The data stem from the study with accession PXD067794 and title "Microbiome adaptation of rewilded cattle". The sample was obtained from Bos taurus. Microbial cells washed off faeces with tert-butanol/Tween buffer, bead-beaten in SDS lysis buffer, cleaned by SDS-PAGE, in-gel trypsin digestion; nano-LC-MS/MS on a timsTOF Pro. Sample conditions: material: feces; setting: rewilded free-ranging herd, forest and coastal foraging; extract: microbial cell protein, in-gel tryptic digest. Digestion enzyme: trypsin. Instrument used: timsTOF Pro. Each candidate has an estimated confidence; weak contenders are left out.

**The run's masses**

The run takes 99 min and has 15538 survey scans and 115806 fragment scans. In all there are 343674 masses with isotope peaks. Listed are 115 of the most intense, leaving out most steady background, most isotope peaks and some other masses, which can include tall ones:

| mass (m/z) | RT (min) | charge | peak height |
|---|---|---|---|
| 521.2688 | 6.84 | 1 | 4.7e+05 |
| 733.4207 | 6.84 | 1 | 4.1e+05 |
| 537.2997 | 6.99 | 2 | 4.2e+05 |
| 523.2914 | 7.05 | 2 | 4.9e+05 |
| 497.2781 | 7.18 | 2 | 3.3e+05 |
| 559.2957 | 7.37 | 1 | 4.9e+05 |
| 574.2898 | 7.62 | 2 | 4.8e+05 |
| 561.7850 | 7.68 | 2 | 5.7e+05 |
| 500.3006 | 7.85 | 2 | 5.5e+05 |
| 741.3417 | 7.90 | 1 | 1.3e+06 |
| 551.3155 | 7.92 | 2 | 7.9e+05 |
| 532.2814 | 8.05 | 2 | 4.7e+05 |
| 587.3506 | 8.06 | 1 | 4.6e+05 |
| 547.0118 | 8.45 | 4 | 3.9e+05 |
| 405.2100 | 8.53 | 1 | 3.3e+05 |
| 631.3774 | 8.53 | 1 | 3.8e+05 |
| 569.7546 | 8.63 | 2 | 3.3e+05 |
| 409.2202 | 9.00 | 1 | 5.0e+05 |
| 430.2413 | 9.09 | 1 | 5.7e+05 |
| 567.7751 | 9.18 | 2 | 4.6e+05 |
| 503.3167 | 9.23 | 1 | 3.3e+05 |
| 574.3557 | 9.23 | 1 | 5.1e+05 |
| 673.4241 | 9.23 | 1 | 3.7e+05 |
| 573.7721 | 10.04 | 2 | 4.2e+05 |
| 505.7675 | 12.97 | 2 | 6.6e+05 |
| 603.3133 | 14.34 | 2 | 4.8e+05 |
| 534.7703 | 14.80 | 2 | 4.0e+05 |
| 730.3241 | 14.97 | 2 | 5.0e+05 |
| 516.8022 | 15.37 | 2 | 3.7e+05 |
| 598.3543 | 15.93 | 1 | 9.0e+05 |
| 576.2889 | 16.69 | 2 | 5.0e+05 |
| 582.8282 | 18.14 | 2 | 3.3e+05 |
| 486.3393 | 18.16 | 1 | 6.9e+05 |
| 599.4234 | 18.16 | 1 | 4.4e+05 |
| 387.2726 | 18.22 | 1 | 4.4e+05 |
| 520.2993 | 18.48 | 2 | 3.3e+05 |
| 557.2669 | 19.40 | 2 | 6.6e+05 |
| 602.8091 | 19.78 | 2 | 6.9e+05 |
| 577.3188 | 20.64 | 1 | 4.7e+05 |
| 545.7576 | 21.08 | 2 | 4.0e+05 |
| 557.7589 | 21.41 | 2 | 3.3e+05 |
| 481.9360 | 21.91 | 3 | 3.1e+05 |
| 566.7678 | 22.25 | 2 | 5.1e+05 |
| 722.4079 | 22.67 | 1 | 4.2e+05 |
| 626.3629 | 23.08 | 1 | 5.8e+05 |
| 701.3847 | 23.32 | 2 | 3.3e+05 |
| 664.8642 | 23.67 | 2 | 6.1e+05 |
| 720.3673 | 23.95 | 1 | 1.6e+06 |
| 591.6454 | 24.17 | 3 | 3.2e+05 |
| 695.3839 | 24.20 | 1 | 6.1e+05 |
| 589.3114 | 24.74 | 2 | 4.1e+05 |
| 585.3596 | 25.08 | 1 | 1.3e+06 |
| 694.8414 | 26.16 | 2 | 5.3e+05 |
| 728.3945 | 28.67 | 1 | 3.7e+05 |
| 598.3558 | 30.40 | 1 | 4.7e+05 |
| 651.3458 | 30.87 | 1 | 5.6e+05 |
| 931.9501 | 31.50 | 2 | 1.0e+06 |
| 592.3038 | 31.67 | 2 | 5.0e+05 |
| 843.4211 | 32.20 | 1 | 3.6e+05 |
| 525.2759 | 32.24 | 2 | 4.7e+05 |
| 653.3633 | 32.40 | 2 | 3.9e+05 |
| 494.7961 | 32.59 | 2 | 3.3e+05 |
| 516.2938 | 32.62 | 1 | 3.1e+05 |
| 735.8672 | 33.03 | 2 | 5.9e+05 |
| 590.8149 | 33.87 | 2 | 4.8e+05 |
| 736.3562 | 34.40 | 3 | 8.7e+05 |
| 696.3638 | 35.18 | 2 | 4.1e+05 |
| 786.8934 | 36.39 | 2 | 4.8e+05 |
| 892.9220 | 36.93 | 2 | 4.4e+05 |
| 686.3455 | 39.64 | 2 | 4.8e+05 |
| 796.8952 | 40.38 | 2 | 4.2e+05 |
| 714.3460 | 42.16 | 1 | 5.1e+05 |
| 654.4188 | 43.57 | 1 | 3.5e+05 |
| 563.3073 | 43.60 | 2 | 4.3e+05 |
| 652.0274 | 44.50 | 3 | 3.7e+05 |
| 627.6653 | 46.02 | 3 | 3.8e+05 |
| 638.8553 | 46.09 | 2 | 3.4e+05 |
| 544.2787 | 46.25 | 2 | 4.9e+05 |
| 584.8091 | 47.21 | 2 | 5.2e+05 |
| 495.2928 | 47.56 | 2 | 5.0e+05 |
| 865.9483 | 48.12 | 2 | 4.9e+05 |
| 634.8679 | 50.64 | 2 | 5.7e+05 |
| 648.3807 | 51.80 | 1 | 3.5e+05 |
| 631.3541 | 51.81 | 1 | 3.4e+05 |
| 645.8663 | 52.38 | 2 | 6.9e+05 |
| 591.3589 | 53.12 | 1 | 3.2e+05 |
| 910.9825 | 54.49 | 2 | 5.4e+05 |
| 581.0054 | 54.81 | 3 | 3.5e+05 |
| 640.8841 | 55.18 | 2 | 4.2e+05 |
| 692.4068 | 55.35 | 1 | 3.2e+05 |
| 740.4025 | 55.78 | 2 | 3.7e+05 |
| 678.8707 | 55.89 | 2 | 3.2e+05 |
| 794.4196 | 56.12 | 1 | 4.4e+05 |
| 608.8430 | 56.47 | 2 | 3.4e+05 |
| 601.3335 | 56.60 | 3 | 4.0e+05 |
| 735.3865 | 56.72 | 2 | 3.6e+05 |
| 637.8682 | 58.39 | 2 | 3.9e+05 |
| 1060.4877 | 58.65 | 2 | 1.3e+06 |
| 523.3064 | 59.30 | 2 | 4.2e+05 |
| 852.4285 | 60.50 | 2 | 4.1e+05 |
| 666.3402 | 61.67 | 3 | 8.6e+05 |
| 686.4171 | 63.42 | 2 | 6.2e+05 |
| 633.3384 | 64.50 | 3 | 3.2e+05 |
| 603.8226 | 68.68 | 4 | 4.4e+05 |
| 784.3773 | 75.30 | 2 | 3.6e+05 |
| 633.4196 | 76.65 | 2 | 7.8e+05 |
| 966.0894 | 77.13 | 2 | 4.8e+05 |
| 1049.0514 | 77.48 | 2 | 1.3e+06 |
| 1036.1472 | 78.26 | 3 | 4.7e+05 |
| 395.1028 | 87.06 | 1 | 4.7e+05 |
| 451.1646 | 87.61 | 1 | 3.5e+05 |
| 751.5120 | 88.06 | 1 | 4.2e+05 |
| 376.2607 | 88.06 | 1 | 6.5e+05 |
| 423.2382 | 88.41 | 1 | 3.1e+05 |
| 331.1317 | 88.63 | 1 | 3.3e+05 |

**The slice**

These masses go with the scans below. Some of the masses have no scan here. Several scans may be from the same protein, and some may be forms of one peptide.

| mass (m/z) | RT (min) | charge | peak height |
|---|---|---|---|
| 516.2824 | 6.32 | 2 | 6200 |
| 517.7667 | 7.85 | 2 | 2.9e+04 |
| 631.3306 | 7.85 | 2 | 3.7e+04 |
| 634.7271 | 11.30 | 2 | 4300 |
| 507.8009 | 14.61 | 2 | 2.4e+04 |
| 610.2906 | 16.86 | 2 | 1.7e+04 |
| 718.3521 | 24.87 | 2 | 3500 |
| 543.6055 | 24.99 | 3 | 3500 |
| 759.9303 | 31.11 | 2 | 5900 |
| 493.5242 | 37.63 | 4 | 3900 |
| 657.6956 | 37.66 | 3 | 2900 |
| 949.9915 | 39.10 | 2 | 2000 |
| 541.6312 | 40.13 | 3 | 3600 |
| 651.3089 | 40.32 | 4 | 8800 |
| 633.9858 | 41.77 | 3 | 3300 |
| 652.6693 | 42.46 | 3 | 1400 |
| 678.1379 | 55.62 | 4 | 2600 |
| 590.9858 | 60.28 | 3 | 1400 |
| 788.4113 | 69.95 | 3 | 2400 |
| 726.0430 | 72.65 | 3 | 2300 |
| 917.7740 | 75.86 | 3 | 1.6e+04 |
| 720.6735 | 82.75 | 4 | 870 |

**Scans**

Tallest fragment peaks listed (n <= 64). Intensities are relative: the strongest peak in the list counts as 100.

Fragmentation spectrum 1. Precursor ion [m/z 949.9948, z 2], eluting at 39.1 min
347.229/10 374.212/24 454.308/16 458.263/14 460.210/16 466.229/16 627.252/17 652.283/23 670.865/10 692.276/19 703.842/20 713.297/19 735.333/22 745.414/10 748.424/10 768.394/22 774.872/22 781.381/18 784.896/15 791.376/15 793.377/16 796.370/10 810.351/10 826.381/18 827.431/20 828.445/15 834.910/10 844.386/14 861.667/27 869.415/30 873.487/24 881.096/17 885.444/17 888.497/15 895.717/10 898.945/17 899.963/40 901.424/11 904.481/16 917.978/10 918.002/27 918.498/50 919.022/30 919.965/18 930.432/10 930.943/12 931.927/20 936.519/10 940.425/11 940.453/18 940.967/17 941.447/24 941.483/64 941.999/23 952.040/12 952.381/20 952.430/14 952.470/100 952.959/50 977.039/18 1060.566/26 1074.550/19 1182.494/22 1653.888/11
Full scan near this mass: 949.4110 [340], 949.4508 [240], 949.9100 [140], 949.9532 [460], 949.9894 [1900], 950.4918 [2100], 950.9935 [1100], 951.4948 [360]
Fragment ions: [(745.414, "y6"), (873.487, "y8 +GA"), (713.297, "b6"), (826.381, "b7 +L"), (940.967, "parent-H2O²⁺"), (941.483, "parent-NH3²⁺")]
Call: M(+15.99)VSQHNLISGATLINER
Conf.: 90%

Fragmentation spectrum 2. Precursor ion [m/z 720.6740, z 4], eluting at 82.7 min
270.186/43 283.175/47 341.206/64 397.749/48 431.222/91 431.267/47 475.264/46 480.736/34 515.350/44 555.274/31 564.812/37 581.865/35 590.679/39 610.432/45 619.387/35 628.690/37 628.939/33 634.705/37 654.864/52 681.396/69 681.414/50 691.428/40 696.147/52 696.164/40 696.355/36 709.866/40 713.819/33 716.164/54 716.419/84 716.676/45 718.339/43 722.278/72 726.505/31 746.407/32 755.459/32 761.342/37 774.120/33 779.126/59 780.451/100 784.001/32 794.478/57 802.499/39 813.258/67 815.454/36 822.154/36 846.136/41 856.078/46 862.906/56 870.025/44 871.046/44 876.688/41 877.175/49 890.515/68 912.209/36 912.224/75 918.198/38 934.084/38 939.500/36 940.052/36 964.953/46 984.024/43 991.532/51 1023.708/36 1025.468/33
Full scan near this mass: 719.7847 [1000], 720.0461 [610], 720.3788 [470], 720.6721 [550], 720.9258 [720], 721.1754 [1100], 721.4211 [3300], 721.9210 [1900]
Fragment ions: [(431.267, "y4"), (681.396, "y6 +HL"), (341.206, "y6²⁺"), (794.478, "y7 +L"), (397.749, "y7²⁺"), (581.865, "y11²⁺"), (784.001, "y14²⁺ +YKI"), (870.025, "y16²⁺ +TA"), (779.126, "y21³⁺"), (270.186, "b3 +VIG"), (634.705, "b17³⁺"), (716.164, "parent-H2O⁴⁺"), (716.419, "parent-NH3⁴⁺"), (716.676, "parent-NH3⁴⁺ iso1")]
Call: VIGFKPEEIQTAYKILAAILHLGNLK
Conf.: 90%

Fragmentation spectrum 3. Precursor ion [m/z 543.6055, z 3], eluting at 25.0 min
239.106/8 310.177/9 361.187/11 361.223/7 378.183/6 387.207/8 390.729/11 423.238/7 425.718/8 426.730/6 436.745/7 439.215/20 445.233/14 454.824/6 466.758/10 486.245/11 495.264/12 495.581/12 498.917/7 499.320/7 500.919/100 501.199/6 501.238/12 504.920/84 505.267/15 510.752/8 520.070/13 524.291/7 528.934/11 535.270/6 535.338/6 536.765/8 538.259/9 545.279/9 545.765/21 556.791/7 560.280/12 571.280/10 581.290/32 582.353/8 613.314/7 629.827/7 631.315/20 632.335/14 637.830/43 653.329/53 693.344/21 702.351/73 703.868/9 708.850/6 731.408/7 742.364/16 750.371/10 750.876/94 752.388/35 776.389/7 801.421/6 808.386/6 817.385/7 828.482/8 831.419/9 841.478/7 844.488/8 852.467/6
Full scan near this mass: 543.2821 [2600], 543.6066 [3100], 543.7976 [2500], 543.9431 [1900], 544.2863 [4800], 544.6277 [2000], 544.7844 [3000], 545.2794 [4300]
Fragment ions: [(361.223, "y3 +SVR"), (524.291, "y4 +Y"), (752.388, "y6 +VE"), (445.233, "y7²⁺ +H"), (545.765, "y9²⁺ +NS"), (581.290, "y10²⁺ +A"), (637.830, "y11²⁺ +I"), (702.351, "y12²⁺ +E"), (750.876, "y13²⁺ +P"), (500.919, "y13³⁺"), (653.329, "b6"), (439.215, "b8²⁺ +SH"), (536.765, "y9-H2O²⁺"), (693.344, "y12-H2O²⁺"), (742.364, "y13-NH3²⁺")]
Call: (+57.02)-APEIANSHVEYSVR
Conf.: 85%

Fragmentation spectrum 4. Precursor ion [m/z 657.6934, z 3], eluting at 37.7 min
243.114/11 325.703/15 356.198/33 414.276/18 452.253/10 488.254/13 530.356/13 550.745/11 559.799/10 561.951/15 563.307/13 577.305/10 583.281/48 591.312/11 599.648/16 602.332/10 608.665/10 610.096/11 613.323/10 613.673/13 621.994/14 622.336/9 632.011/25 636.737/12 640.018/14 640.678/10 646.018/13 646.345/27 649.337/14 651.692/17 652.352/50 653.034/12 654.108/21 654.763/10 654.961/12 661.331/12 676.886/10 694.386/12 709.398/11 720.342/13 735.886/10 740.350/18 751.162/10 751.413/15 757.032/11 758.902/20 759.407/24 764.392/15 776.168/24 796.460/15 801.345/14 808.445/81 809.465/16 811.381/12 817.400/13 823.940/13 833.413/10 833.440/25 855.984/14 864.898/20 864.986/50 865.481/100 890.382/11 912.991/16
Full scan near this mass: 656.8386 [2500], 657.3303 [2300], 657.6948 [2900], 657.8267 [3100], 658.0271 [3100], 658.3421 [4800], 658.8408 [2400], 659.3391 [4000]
Fragment ions: [(583.281, "y5"), (720.342, "y6 +H"), (833.413, "y7 +L"), (694.386, "y12²⁺"), (758.902, "y13²⁺ +E"), (808.445, "y14²⁺ +V"), (864.986, "y15²⁺ +L"), (356.198, "b3 +NQL"), (912.991, "b16²⁺"), (855.984, "y15-H2O²⁺"), (651.692, "parent-H2O³⁺"), (759.407, "y13²⁺ iso1"), (865.481, "y15²⁺ iso1")]
Call: NQLVEVEKVVLHPDHSK
Conf.: 99%

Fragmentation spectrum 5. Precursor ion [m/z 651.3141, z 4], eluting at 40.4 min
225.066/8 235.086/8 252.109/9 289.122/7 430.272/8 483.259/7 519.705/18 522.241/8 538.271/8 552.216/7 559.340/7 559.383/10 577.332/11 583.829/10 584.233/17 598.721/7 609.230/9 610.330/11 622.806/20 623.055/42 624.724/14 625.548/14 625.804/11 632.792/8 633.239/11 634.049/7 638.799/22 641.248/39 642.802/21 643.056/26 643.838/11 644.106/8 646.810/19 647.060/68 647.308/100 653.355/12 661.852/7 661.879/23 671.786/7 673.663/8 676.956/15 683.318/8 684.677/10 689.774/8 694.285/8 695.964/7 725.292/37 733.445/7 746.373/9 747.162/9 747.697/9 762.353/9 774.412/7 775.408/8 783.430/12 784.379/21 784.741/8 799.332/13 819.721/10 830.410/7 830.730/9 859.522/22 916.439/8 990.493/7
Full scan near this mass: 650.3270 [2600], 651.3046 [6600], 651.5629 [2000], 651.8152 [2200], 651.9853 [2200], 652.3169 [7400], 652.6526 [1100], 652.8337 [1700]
Fragment ions: [(559.383, "y5"), (859.522, "y8 +GKD"), (430.272, "y8²⁺"), (577.332, "y10²⁺ +FF"), (746.373, "y20³⁺"), (784.379, "y21³⁺ +N"), (622.806, "y22⁴⁺ +H"), (252.109, "b2 +NH"), (552.216, "b5 +NAD"), (609.230, "b6 +G"), (519.705, "b9²⁺ +YEH"), (641.248, "b11²⁺ +QD"), (689.774, "b12²⁺ +P"), (725.292, "b13²⁺ +A"), (774.412, "y14-NH3²⁺"), (235.086, "b2-NH3"), (646.810, "parent-H2O⁴⁺"), (647.060, "parent-NH3⁴⁺"), (623.055, "y22⁴⁺ iso1"), (647.308, "parent-NH3⁴⁺ iso1")]
Call: NHNADGYEHQDPAFFGKDSLLVK
Conf.: 90%

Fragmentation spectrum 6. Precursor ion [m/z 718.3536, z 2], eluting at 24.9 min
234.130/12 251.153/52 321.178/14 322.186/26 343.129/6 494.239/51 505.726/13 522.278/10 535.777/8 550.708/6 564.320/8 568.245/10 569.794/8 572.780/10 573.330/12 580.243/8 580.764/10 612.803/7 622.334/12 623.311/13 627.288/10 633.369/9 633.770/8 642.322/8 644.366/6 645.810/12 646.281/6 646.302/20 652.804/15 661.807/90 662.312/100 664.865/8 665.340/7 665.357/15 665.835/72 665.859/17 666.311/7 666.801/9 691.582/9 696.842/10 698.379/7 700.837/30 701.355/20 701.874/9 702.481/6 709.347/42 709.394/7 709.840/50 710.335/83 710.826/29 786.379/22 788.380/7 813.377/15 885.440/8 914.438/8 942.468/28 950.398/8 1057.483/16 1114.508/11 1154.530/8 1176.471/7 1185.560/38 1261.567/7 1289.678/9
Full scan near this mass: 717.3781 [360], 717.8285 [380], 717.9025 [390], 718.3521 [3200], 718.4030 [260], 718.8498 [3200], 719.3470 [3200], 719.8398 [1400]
Fragment ions: [(623.311, "y5"), (786.379, "y6 +Y"), (885.440, "y7 +V"), (942.468, "y8 +G"), (1057.483, "y9 +N(+0.98)"), (1114.508, "y10 +G"), (1185.560, "y11 +A"), (661.807, "y12²⁺ +H"), (251.153, "b2 +LH"), (322.186, "b3 +A"), (494.239, "b5 +GN(+0.98)"), (813.377, "b8 +GVY"), (914.438, "b9 +T"), (652.804, "y12-H2O²⁺"), (709.347, "parent-H2O²⁺"), (709.840, "parent-NH3²⁺"), (662.312, "y12²⁺ iso1"), (710.335, "parent-NH3²⁺ iso1")]
Call: LHAGN(+0.98)GVYTFNNK
Conf.: 99%

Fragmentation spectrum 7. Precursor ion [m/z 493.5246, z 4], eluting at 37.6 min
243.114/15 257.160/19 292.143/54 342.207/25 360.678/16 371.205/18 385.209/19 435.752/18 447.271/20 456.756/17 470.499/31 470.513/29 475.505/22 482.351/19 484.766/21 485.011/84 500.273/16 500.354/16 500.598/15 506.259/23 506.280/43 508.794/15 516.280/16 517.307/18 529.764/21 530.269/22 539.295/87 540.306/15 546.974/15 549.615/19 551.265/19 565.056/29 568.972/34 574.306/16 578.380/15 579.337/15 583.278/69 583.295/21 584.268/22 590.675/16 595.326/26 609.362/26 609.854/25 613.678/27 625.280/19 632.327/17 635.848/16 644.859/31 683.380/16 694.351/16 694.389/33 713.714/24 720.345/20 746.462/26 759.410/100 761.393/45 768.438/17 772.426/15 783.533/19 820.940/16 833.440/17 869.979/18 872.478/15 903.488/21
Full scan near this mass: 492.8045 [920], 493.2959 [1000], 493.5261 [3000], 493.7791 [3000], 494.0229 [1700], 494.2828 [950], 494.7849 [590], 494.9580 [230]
The same neutral mass as scan 4, at another charge and at about the same time. Shared peaks include scan 4's y5, y6 and y12²⁺.
Fragment ions: [(371.205, "y3 +HSK"), (583.278, "y5 +PD"), (292.143, "y5²⁺"), (720.345, "y6 +H"), (360.678, "y6²⁺"), (833.440, "y7 +L"), (516.280, "y9²⁺ +VV"), (644.859, "y11²⁺ +EK"), (694.389, "y12²⁺ +V"), (506.280, "y13³⁺ +E"), (539.295, "y14³⁺ +V"), (683.380, "b6"), (635.848, "y11-H2O²⁺"), (447.271, "int VLHP")]
Call: NQLVEVEKVVLHPDHSK
Conf.: 99%

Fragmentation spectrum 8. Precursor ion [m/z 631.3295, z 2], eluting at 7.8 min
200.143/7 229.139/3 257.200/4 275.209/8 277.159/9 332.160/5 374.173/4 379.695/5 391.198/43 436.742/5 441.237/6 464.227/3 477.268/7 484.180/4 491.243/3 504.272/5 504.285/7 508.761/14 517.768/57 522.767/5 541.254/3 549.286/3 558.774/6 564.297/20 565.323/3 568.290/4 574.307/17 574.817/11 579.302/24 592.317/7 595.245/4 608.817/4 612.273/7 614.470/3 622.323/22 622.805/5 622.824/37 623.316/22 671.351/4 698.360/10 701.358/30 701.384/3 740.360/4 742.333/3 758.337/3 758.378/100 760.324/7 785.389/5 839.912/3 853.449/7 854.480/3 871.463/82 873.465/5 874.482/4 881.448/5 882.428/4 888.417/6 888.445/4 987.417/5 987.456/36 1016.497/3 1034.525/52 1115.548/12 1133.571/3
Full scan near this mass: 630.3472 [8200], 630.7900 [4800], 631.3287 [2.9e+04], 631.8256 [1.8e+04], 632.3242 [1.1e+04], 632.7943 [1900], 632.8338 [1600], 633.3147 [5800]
Fragment ions: [(275.209, "y2 +KK"), (477.268, "y4 +SD"), (564.297, "y5 +S"), (701.358, "y6 +H"), (758.378, "y7 +G"), (379.695, "y7²⁺"), (871.463, "y8 +L"), (1034.525, "y9 +Y"), (517.768, "y9²⁺"), (574.307, "y10²⁺ +L"), (391.198, "b3 +NLY"), (504.285, "b4 +L"), (698.360, "b6 +GH"), (785.389, "b7 +S"), (987.456, "b9 +SD"), (1115.548, "b10 +K"), (740.360, "y7-H2O"), (853.449, "y8-H2O"), (508.761, "y9-H2O²⁺"), (374.173, "b3-NH3"), (622.323, "parent-H2O²⁺"), (622.824, "parent-NH3²⁺")]
Call: NLYLGHSSDKK
Conf.: 99%

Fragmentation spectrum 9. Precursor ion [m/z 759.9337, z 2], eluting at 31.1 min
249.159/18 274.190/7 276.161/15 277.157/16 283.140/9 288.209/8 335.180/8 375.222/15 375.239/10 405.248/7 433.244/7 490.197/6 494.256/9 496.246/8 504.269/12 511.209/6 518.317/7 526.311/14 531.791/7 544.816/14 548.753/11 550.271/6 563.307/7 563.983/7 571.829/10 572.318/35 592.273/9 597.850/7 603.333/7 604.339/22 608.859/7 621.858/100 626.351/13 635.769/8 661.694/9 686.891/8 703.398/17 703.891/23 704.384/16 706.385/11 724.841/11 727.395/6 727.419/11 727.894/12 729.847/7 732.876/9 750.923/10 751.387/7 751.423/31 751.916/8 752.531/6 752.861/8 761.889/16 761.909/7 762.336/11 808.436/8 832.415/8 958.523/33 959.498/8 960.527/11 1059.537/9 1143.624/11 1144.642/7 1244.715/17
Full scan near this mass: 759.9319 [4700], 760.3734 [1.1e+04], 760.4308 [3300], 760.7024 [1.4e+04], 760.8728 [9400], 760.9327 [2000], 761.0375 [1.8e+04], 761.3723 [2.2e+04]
Fragment ions: [(276.161, "y2 +EK"), (375.222, "y3 +V"), (504.269, "y4 +E"), (603.333, "y5 +V"), (958.523, "y8 +NQL"), (1143.624, "y10 +GK"), (572.318, "y10²⁺"), (621.858, "y11²⁺ +V"), (703.398, "y12²⁺ +Y"), (277.157, "b2 +LY"), (433.244, "b4 +VG"), (1144.642, "b10"), (686.891, "b12²⁺ +VE"), (563.307, "y10-H2O²⁺"), (249.159, "a2"), (405.248, "a4"), (750.923, "parent-H2O²⁺"), (751.423, "parent-NH3²⁺")]
Call: LYVGKNQLVEVEK
Conf.: 99%

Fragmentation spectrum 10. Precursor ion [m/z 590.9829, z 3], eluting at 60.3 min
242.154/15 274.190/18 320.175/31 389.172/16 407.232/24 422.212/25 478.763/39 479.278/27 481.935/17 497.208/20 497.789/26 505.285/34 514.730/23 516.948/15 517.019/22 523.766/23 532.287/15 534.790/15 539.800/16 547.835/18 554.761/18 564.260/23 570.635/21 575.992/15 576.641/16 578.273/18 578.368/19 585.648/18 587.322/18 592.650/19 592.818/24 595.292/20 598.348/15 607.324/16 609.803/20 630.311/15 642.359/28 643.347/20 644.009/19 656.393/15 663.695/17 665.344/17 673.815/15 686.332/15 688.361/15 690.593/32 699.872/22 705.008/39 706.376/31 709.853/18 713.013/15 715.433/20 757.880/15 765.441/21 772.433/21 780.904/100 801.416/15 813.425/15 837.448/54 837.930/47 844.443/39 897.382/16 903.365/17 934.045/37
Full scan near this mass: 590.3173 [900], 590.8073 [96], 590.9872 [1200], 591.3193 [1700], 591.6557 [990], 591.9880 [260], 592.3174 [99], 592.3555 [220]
Fragment ions: [(706.376, "y6"), (478.763, "y8²⁺ +IH"), (592.818, "y10²⁺ +EV"), (642.359, "y11²⁺ +V"), (780.904, "y13²⁺ +YN"), (837.448, "y14²⁺ +L"), (587.322, "b5"), (688.361, "y6-H2O")]
Call: PLYNVEVIHDPFSIK
Conf.: 30%

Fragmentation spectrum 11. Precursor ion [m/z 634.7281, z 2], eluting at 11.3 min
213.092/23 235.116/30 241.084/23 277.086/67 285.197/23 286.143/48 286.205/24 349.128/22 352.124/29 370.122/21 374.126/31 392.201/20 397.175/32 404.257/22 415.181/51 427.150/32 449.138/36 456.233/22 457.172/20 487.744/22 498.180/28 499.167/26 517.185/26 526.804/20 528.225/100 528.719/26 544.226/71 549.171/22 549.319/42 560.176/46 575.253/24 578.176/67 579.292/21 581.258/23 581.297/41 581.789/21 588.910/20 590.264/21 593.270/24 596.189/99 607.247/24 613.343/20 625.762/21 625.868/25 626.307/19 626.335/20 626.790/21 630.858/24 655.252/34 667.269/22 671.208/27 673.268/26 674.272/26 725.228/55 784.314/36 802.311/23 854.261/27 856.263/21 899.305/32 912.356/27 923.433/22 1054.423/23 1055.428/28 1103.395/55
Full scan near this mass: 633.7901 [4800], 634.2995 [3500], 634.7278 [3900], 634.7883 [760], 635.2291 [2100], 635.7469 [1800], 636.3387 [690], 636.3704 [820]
Fragment ions: [(596.189, "y5"), (725.228, "y6 +E"), (854.261, "y7 +E"), (286.143, "b3 +GVE"), (415.181, "b4 +E"), (544.226, "b5 +E"), (673.268, "b6 +E"), (802.311, "b7 +E"), (1103.395, "b10 +DGE"), (277.086, "y2-H2O"), (449.138, "y4-H2O"), (578.176, "y5-H2O"), (397.175, "b4-H2O"), (655.252, "b6-H2O"), (784.314, "b7-H2O")]
Call: GVEEEEEDGEM(+15.99)
Conf.: 99%

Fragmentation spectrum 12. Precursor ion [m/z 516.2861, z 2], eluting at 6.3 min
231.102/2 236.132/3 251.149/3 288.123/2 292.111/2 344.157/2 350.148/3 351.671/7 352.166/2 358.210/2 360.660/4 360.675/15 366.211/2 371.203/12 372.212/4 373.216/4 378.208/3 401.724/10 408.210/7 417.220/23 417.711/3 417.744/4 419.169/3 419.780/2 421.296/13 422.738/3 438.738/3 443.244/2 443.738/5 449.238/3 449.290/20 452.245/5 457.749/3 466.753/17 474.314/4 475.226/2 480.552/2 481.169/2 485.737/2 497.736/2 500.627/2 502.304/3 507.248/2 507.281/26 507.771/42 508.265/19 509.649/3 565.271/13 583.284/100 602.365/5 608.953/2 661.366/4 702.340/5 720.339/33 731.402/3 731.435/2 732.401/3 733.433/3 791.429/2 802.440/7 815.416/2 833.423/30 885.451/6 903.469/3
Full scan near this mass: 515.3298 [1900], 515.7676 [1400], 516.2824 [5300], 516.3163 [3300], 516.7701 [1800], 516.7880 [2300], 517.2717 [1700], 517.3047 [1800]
Against scan 4, this peptide measures about 939.50 Da lighter. Shared peaks include scan 4's y5, y6 and y7.
Fragment ions: [(371.203, "y3 +HSK"), (583.284, "y5 +PD"), (720.339, "y6 +H"), (360.675, "y6²⁺"), (833.423, "y7 +L"), (417.220, "y7²⁺"), (466.753, "y8²⁺ +V"), (449.290, "b4"), (661.366, "b6 +PD"), (885.451, "b8 +HS"), (565.271, "y5-H2O"), (702.340, "y6-H2O"), (351.671, "y6-H2O²⁺"), (352.166, "y6-NH3²⁺"), (815.416, "y7-H2O"), (408.210, "y7-H2O²⁺"), (457.749, "y8-H2O²⁺"), (507.281, "parent-H2O²⁺"), (507.771, "parent-NH3²⁺"), (251.149, "int LH"), (350.148, "int HPD")]
Call: VVLHPDHSK
Conf.: 99%

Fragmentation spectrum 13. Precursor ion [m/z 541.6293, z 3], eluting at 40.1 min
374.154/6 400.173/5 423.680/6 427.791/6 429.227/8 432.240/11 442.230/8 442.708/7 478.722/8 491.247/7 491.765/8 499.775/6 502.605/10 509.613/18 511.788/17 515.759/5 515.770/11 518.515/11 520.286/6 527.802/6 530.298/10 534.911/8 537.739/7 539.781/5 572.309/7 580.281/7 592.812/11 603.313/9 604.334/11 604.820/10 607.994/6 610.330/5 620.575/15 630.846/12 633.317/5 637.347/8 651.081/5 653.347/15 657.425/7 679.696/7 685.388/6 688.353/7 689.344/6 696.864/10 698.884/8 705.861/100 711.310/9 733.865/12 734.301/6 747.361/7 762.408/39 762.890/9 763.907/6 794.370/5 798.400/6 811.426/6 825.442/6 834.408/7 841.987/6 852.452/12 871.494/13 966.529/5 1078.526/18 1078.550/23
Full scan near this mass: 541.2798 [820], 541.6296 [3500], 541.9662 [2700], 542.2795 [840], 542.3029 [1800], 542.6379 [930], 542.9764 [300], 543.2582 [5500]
Fragment ions: [(610.330, "y5"), (852.452, "y7 +EI"), (491.247, "y8²⁺ +E"), (1078.550, "y9 +P"), (539.781, "y9²⁺"), (705.861, "y12²⁺ +GFK"), (762.408, "y13²⁺ +I"), (696.864, "y12-H2O²⁺"), (442.230, "b8-NH3²⁺")]
Call: VIGFKPEEIQTAYK
Conf.: 90%

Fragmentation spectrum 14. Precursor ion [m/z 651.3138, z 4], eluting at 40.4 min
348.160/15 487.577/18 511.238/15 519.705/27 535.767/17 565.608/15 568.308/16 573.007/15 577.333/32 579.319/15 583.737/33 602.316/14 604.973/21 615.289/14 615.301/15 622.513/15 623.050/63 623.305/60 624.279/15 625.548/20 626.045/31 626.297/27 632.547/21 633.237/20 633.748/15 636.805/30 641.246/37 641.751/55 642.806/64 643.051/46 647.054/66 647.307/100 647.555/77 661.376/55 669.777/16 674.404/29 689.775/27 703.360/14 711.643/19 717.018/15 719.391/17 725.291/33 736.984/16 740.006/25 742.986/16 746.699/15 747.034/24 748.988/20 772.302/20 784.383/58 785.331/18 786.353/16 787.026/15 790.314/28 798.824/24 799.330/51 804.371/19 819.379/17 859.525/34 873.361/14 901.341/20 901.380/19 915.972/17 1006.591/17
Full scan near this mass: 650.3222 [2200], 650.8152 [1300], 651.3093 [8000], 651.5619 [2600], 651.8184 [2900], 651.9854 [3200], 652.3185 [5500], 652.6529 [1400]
Same precursor as scan 5 and at about the same time. Recurring here: scan 5's b9²⁺, b11²⁺, b12²⁺, b13²⁺, y8, y10²⁺ and y21³⁺.
Fragment ions: [(674.404, "y6"), (859.525, "y8 +GK"), (1006.591, "y9 +F"), (577.333, "y10²⁺ +F"), (661.376, "y12²⁺ +PA"), (915.972, "y16²⁺"), (784.383, "y21³⁺"), (772.302, "b7"), (901.341, "b8 +E"), (519.705, "b9²⁺ +H"), (583.737, "b10²⁺ +Q"), (641.246, "b11²⁺ +D"), (689.775, "b12²⁺ +P"), (725.291, "b13²⁺ +A"), (798.824, "b14²⁺ +F"), (786.353, "b21³⁺"), (819.379, "b22³⁺ +V"), (790.314, "b14-NH3²⁺"), (647.054, "parent-NH3⁴⁺"), (641.751, "b11²⁺ iso1"), (647.307, "parent-NH3⁴⁺ iso1"), (647.555, "parent-NH3⁴⁺ iso2")]
Call: NHNADGYEHQDPAFFGKDSLLVK
Conf.: 99%

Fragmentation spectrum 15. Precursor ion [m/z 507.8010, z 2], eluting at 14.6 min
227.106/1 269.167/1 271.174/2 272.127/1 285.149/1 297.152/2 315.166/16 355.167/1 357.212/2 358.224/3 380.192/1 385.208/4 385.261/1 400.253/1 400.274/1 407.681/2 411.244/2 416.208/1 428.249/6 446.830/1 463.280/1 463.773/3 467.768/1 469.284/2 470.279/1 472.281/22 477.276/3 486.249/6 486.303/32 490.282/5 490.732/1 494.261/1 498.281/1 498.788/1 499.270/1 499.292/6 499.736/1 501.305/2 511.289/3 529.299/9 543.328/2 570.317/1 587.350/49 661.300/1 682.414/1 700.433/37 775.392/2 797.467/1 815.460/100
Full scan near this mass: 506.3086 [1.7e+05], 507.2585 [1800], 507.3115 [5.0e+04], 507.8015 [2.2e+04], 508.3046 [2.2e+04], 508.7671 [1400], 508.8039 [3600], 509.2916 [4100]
Fragment ions: [(486.303, "y4"), (587.350, "y5 +T"), (700.433, "y6 +I"), (815.460, "y7 +D"), (472.281, "y8²⁺ +K"), (315.166, "b3 +AKD"), (428.249, "b4 +I"), (529.299, "b5 +T"), (271.174, "y2-NH3"), (463.280, "y8-H2O²⁺"), (463.773, "y8-NH3²⁺"), (297.152, "b3-H2O"), (511.289, "b5-H2O"), (400.253, "a4"), (501.305, "a5"), (499.292, "parent-NH3²⁺"), (357.212, "int KDI")]
Call: AKDITPTLR
Conf.: 99%

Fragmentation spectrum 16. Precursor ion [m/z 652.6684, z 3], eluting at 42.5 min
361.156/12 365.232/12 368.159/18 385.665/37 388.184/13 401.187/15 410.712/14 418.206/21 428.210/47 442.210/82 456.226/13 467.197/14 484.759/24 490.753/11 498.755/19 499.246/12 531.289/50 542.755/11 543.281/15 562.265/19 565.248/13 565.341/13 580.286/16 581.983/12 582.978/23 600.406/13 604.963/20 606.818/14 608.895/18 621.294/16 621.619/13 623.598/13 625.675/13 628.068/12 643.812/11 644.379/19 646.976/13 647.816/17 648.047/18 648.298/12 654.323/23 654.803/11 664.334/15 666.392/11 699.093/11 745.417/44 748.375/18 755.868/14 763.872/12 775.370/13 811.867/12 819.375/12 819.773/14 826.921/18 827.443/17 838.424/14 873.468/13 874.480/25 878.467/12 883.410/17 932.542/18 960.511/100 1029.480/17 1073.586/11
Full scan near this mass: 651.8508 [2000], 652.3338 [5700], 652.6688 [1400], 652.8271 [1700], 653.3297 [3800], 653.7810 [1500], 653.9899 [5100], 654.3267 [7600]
Fragment ions: [(418.206, "y3 +NER"), (531.289, "y4 +I"), (644.379, "y5 +L"), (745.417, "y6 +T"), (873.468, "y8 +GA"), (960.511, "y9 +S"), (1073.586, "y10 +I"), (385.665, "b6²⁺"), (883.410, "b7 +L"), (442.210, "b7²⁺"), (498.755, "b8²⁺ +I"), (826.921, "b15²⁺"), (562.265, "b10-NH3²⁺"), (647.816, "b12-H2O²⁺"), (648.298, "b12-NH3²⁺"), (467.197, "int SQHN")]
Call: (+57.02)-M(+15.99)VSQHNLISGATLINER
Conf.: 50%
Alternatives: M(+15.99)VSQH(+57.02)NLISGATLINER - 15%
Localization is not certain.

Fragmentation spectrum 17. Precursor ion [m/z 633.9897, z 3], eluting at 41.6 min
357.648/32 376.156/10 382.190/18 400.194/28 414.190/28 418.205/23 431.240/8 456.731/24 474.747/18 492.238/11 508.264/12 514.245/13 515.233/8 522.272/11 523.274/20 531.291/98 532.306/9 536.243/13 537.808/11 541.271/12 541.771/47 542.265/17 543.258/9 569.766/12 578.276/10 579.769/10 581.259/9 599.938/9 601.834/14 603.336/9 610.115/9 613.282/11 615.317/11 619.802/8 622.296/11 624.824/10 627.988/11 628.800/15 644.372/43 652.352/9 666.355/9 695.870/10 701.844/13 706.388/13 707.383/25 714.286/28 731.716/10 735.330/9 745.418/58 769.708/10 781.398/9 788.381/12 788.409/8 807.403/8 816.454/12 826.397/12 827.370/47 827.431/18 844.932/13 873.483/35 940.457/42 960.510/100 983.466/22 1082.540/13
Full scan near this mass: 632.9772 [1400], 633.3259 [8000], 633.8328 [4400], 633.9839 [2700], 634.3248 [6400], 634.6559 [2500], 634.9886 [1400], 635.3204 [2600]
Against scan 1, this peptide measures about 0.97 Da heavier. The peaks in common include that scan's y6 and y8. Shifted by that mass: scan 1's b6 to 714.286, b7 to 827.370.
Fragment ions: [(418.205, "y3 +NER"), (531.291, "y4 +I"), (644.372, "y5 +L"), (745.418, "y6 +T"), (816.454, "y7 +A"), (873.483, "y8 +G"), (960.510, "y9 +S"), (827.431, "y15²⁺"), (714.286, "b6"), (357.648, "b6²⁺"), (827.370, "b7 +L"), (414.190, "b7²⁺"), (940.457, "b8 +I"), (514.245, "b9²⁺ +S"), (578.276, "b11²⁺ +GA"), (628.800, "b12²⁺ +T"), (400.194, "y3-H2O"), (536.243, "b5-CH4SO"), (569.766, "b11-NH3²⁺"), (627.988, "parent-H2O³⁺")]
Call: M(+15.99)VSQ(+0.98)HNLISGATLINER
Conf.: 55%
Alternatives: M(+15.99)VSQHN(+0.98)LISGATLINER - 40%
Localization is not certain.

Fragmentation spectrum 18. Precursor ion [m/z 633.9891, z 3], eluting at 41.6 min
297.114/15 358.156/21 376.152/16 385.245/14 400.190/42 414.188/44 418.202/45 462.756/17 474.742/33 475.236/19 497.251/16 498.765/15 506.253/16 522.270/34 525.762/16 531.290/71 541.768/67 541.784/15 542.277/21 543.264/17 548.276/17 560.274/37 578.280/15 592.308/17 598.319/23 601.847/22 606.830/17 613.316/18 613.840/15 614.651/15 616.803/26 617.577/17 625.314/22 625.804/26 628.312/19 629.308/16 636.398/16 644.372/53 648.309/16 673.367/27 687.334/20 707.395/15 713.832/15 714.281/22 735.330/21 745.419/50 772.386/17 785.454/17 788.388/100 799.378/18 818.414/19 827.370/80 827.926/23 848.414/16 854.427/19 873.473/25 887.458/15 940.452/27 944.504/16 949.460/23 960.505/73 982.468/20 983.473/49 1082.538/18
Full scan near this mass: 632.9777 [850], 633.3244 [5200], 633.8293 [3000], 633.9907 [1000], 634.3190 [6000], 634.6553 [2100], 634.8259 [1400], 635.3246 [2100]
Relative to scan 1, this peptide measures about 0.97 Da heavier. The peaks in common include scan 1's y6 and y8. Moved by the same mass: scan 1's b6 to 714.281, b7 to 827.370.
Fragment ions: [(418.202, "y3 +NER"), (531.290, "y4 +I"), (644.372, "y5 +L"), (745.419, "y6 +T"), (873.473, "y8 +GA"), (960.505, "y9 +S"), (714.281, "b6"), (827.370, "b7 +L"), (414.188, "b7²⁺"), (940.452, "b8 +I"), (578.280, "b11²⁺ +SGA"), (400.190, "y3-H2O"), (818.414, "y15-H2O²⁺"), (854.427, "b16-H2O²⁺"), (799.378, "a7"), (628.312, "parent-NH3³⁺")]
Call: M(+15.99)VSQ(+0.98)HNLISGATLINER
Conf.: 50%
Alternatives: M(+15.99)VSQHN(+0.98)LISGATLINER - 40%
Localization is not certain.

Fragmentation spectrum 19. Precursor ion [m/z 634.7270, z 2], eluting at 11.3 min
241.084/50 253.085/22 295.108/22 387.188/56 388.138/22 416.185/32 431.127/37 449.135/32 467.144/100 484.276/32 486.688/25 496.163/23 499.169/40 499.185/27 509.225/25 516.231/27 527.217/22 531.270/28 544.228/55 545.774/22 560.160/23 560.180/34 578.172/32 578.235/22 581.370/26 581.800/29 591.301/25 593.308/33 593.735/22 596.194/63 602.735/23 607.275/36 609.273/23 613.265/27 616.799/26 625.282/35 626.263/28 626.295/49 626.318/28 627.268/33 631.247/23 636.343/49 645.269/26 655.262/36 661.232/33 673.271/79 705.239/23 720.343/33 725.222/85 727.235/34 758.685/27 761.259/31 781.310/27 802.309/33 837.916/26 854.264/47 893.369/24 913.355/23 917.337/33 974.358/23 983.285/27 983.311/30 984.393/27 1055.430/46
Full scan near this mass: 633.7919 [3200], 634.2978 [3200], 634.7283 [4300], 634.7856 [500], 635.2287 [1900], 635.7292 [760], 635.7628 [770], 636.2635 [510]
Same precursor as scan 11 and at about the same time. Recurring here: scan 11's b5, b6, b7, y5, y6 and y7.
Fragment ions: [(467.144, "y4"), (596.194, "y5 +E"), (725.222, "y6 +E"), (854.264, "y7 +E"), (983.311, "y8 +E"), (544.228, "b5"), (673.271, "b6 +E"), (802.309, "b7 +E"), (917.337, "b8 +D"), (974.358, "b9 +G"), (449.135, "y4-H2O"), (578.172, "y5-H2O"), (661.232, "y6-CH4SO"), (655.262, "b6-H2O"), (516.231, "a5"), (645.269, "a6"), (388.138, "int EEE")]
Call: GVEEEEEDGEM(+15.99)
Conf.: 99%

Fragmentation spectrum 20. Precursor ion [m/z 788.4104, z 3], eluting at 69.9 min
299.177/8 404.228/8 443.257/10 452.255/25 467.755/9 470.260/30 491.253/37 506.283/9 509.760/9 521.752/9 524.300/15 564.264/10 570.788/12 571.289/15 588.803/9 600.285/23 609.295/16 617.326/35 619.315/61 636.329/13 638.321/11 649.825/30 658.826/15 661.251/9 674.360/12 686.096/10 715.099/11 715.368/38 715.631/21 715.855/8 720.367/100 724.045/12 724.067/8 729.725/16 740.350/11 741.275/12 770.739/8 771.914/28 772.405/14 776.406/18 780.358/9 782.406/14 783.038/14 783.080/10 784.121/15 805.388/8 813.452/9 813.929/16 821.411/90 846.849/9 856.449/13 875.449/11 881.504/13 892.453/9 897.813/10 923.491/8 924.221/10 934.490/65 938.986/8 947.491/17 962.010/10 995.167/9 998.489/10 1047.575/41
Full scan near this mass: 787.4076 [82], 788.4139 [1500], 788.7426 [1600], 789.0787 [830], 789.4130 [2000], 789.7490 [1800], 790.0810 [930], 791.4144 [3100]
Fragment ions: [(404.228, "y3 +QTR"), (491.253, "y4 +S"), (619.315, "y5 +Q"), (720.367, "y6 +T"), (821.411, "y7 +T"), (934.490, "y8 +L"), (467.755, "y8²⁺"), (1047.575, "y9 +L"), (524.300, "y9²⁺"), (947.491, "y17²⁺"), (470.260, "b5"), (617.326, "b6 +F"), (674.360, "b7 +G"), (938.986, "y17-NH3²⁺"), (452.255, "b5-H2O"), (998.489, "b10-H2O"), (782.406, "parent-H2O³⁺")]
Call: ASPTLFGNDINSVLLTTQSQTR
Conf.: 90%

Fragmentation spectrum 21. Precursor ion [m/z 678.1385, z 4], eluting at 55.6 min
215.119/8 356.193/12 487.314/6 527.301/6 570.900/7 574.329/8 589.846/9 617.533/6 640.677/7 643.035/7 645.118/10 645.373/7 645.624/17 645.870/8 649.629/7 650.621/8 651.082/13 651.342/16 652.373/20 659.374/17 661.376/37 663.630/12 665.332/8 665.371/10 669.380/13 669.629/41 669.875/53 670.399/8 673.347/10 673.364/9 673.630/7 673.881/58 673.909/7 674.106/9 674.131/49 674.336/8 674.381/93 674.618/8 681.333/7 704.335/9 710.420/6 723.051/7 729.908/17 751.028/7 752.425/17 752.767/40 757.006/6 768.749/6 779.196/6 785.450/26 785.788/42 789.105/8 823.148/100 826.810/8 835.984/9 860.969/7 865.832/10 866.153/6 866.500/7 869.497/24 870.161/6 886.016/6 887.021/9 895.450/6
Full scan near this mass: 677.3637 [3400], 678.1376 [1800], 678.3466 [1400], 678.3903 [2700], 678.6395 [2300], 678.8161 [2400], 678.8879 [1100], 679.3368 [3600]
Relative to scan 7, the neutral mass is about 738.46 Da heavier. Moved by the same mass, divided by the ion's charge: scan 7's y5²⁺ to 661.376 (y12²⁺ here), y6²⁺ to 729.908 (y13²⁺ here), y13³⁺ to 752.425 (y20³⁺ here), y14³⁺ to 785.450 (y21³⁺ here).
Fragment ions: [(661.376, "y12²⁺"), (729.908, "y13²⁺ +H"), (835.984, "y15²⁺ +VL"), (752.425, "y20³⁺"), (785.450, "y21³⁺ +V"), (823.148, "y22³⁺ +L"), (865.832, "y23³⁺ +Q"), (649.629, "y23⁴⁺"), (356.193, "b3 +NQL"), (723.051, "b19³⁺"), (652.373, "y12-H2O²⁺"), (665.371, "b6-H2O"), (860.969, "b15-NH3²⁺"), (673.630, "parent-H2O⁴⁺"), (673.881, "parent-NH3⁴⁺"), (674.131, "parent-NH3⁴⁺ iso1"), (674.381, "parent-NH3⁴⁺ iso2"), (785.788, "y21³⁺ iso1")]
Call: NQLVEVEKVVLHPDHSKVDIGLIK
Conf.: 90%

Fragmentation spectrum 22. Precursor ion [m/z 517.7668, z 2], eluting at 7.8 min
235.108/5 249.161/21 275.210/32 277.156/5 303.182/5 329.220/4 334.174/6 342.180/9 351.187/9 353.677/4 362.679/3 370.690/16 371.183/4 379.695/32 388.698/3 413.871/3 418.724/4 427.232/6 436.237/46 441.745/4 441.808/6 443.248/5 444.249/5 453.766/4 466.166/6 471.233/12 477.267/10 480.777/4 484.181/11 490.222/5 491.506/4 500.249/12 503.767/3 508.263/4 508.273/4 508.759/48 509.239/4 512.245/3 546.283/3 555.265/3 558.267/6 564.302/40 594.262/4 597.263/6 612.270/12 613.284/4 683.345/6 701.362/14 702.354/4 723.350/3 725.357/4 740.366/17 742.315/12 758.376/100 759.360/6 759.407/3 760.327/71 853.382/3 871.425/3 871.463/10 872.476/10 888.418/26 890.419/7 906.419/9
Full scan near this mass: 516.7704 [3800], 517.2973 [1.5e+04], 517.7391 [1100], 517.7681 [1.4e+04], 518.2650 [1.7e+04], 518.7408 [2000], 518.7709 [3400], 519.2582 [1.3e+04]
Compared with scan 8, the neutral mass is about 227.13 Da lighter. The two peak together, so the shorter may have broken off the longer in the ion source. Shared peaks include that scan's y2, y4, y5, y6, y7, y7²⁺ and y8. Moved by the same mass: that scan's b4 to 277.156 (b2 here), b6 to 471.233 (b4 here), b7 to 558.267 (b5 here), b9 to 760.327 (b7 here), b10 to 888.418 (b8 here).
Fragment ions: [(275.210, "y2 +KK"), (477.267, "y4 +SD"), (564.302, "y5 +S"), (701.362, "y6 +H"), (351.187, "y6²⁺"), (758.376, "y7 +G"), (379.695, "y7²⁺"), (871.463, "y8 +L"), (436.237, "y8²⁺"), (277.156, "b2 +YL"), (334.174, "b3 +G"), (471.233, "b4 +H"), (558.267, "b5 +S"), (760.327, "b7 +SD"), (888.418, "b8 +K"), (546.283, "y5-H2O"), (683.345, "y6-H2O"), (342.180, "y6-H2O²⁺"), (740.366, "y7-H2O"), (370.690, "y7-H2O²⁺"), (371.183, "y7-NH3²⁺"), (427.232, "y8-H2O²⁺"), (742.315, "b7-H2O"), (249.161, "a2"), (508.759, "parent-H2O²⁺")]
Call: YLGHSSDKK
Conf.: 99%

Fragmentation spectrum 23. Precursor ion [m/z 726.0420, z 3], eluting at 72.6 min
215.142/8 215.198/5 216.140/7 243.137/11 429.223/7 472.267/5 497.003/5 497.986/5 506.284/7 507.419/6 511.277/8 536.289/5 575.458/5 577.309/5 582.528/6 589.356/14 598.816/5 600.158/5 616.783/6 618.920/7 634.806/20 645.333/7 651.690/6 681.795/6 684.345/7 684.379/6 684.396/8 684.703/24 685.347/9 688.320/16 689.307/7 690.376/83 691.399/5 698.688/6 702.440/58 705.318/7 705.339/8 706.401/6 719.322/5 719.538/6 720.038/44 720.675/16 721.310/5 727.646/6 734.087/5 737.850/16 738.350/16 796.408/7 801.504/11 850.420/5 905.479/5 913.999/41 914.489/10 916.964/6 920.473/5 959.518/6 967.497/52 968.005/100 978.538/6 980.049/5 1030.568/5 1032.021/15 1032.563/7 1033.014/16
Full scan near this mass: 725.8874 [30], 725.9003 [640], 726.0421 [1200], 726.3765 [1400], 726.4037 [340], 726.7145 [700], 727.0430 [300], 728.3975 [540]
Fragment ions: no ion series assigned
Call: none found

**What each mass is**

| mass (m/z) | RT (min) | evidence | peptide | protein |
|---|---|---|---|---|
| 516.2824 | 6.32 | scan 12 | VVLHPDHSK | HP |
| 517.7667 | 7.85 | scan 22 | YLGHSSDKK | HP |
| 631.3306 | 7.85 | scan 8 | NLYLGHSSDKK | HP |
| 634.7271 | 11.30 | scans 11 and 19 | GVEEEEEDGEM(+15.99) | SNRPF |
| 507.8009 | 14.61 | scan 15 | AKDITPTLR | HP |
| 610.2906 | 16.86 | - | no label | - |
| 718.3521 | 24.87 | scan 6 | LHAGN(+0.98)GVYTFNNK | HP |
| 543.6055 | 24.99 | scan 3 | (+57.02)-APEIANSHVEYSVR | HP |
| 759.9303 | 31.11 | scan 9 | LYVGKNQLVEVEK | HP |
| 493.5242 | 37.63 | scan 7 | NQLVEVEKVVLHPDHSK | HP |
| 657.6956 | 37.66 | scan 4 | NQLVEVEKVVLHPDHSK | HP |
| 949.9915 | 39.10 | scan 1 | M(+15.99)VSQHNLISGATLINER | HP |
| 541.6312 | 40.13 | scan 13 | VIGFKPEEIQTAYK | MYO1D |
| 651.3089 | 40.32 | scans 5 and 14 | NHNADGYEHQDPAFFGKDSLLVK | Sucrase-isomaltase (E1BGH5) |
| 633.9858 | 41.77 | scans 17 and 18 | M(+15.99)VSQ(+0.98)HNLISGATLINER (site uncertain) | HP |
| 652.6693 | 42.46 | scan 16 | (+57.02)-M(+15.99)VSQHNLISGATLINER (only a guess) | HP, if the peptide is right |
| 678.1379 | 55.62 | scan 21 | NQLVEVEKVVLHPDHSKVDIGLIK | HP |
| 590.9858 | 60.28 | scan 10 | PLYNVEVIHDPFSIK (only a guess) | Sucrase-isomaltase (E1BGH5), if the peptide is right |
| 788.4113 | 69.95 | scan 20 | ASPTLFGNDINSVLLTTQSQTR | Sucrase-isomaltase (E1BGH5) |
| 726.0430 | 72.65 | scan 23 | no label | - |
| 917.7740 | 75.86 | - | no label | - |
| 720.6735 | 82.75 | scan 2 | VIGFKPEEIQTAYKILAAILHLGNLK | MYO1D |

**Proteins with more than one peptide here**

- Scans 1, 3, 4, 6, 7, 8, 9, 12, 15, 17, 18, 21 and 22: 10 peptides of Haptoglobin (HP, Q2TBU0). These scans cover residues 33-46, 55-67, 174-190 and 198-246 of its 401 residues. Scan 16 may belong here too.
- Scans 2 and 13: 2 peptides of Unconventional myosin-Id (MYO1D, Q17R14). These scans cover residues 256-281 of its 1006 residues.
- Scans 5, 14 and 20: 2 peptides of Sucrase-isomaltase (SI, E1BGH5). These scans cover residues 120-141 and 647-669 of its 1812 residues. Scan 10 may belong here too.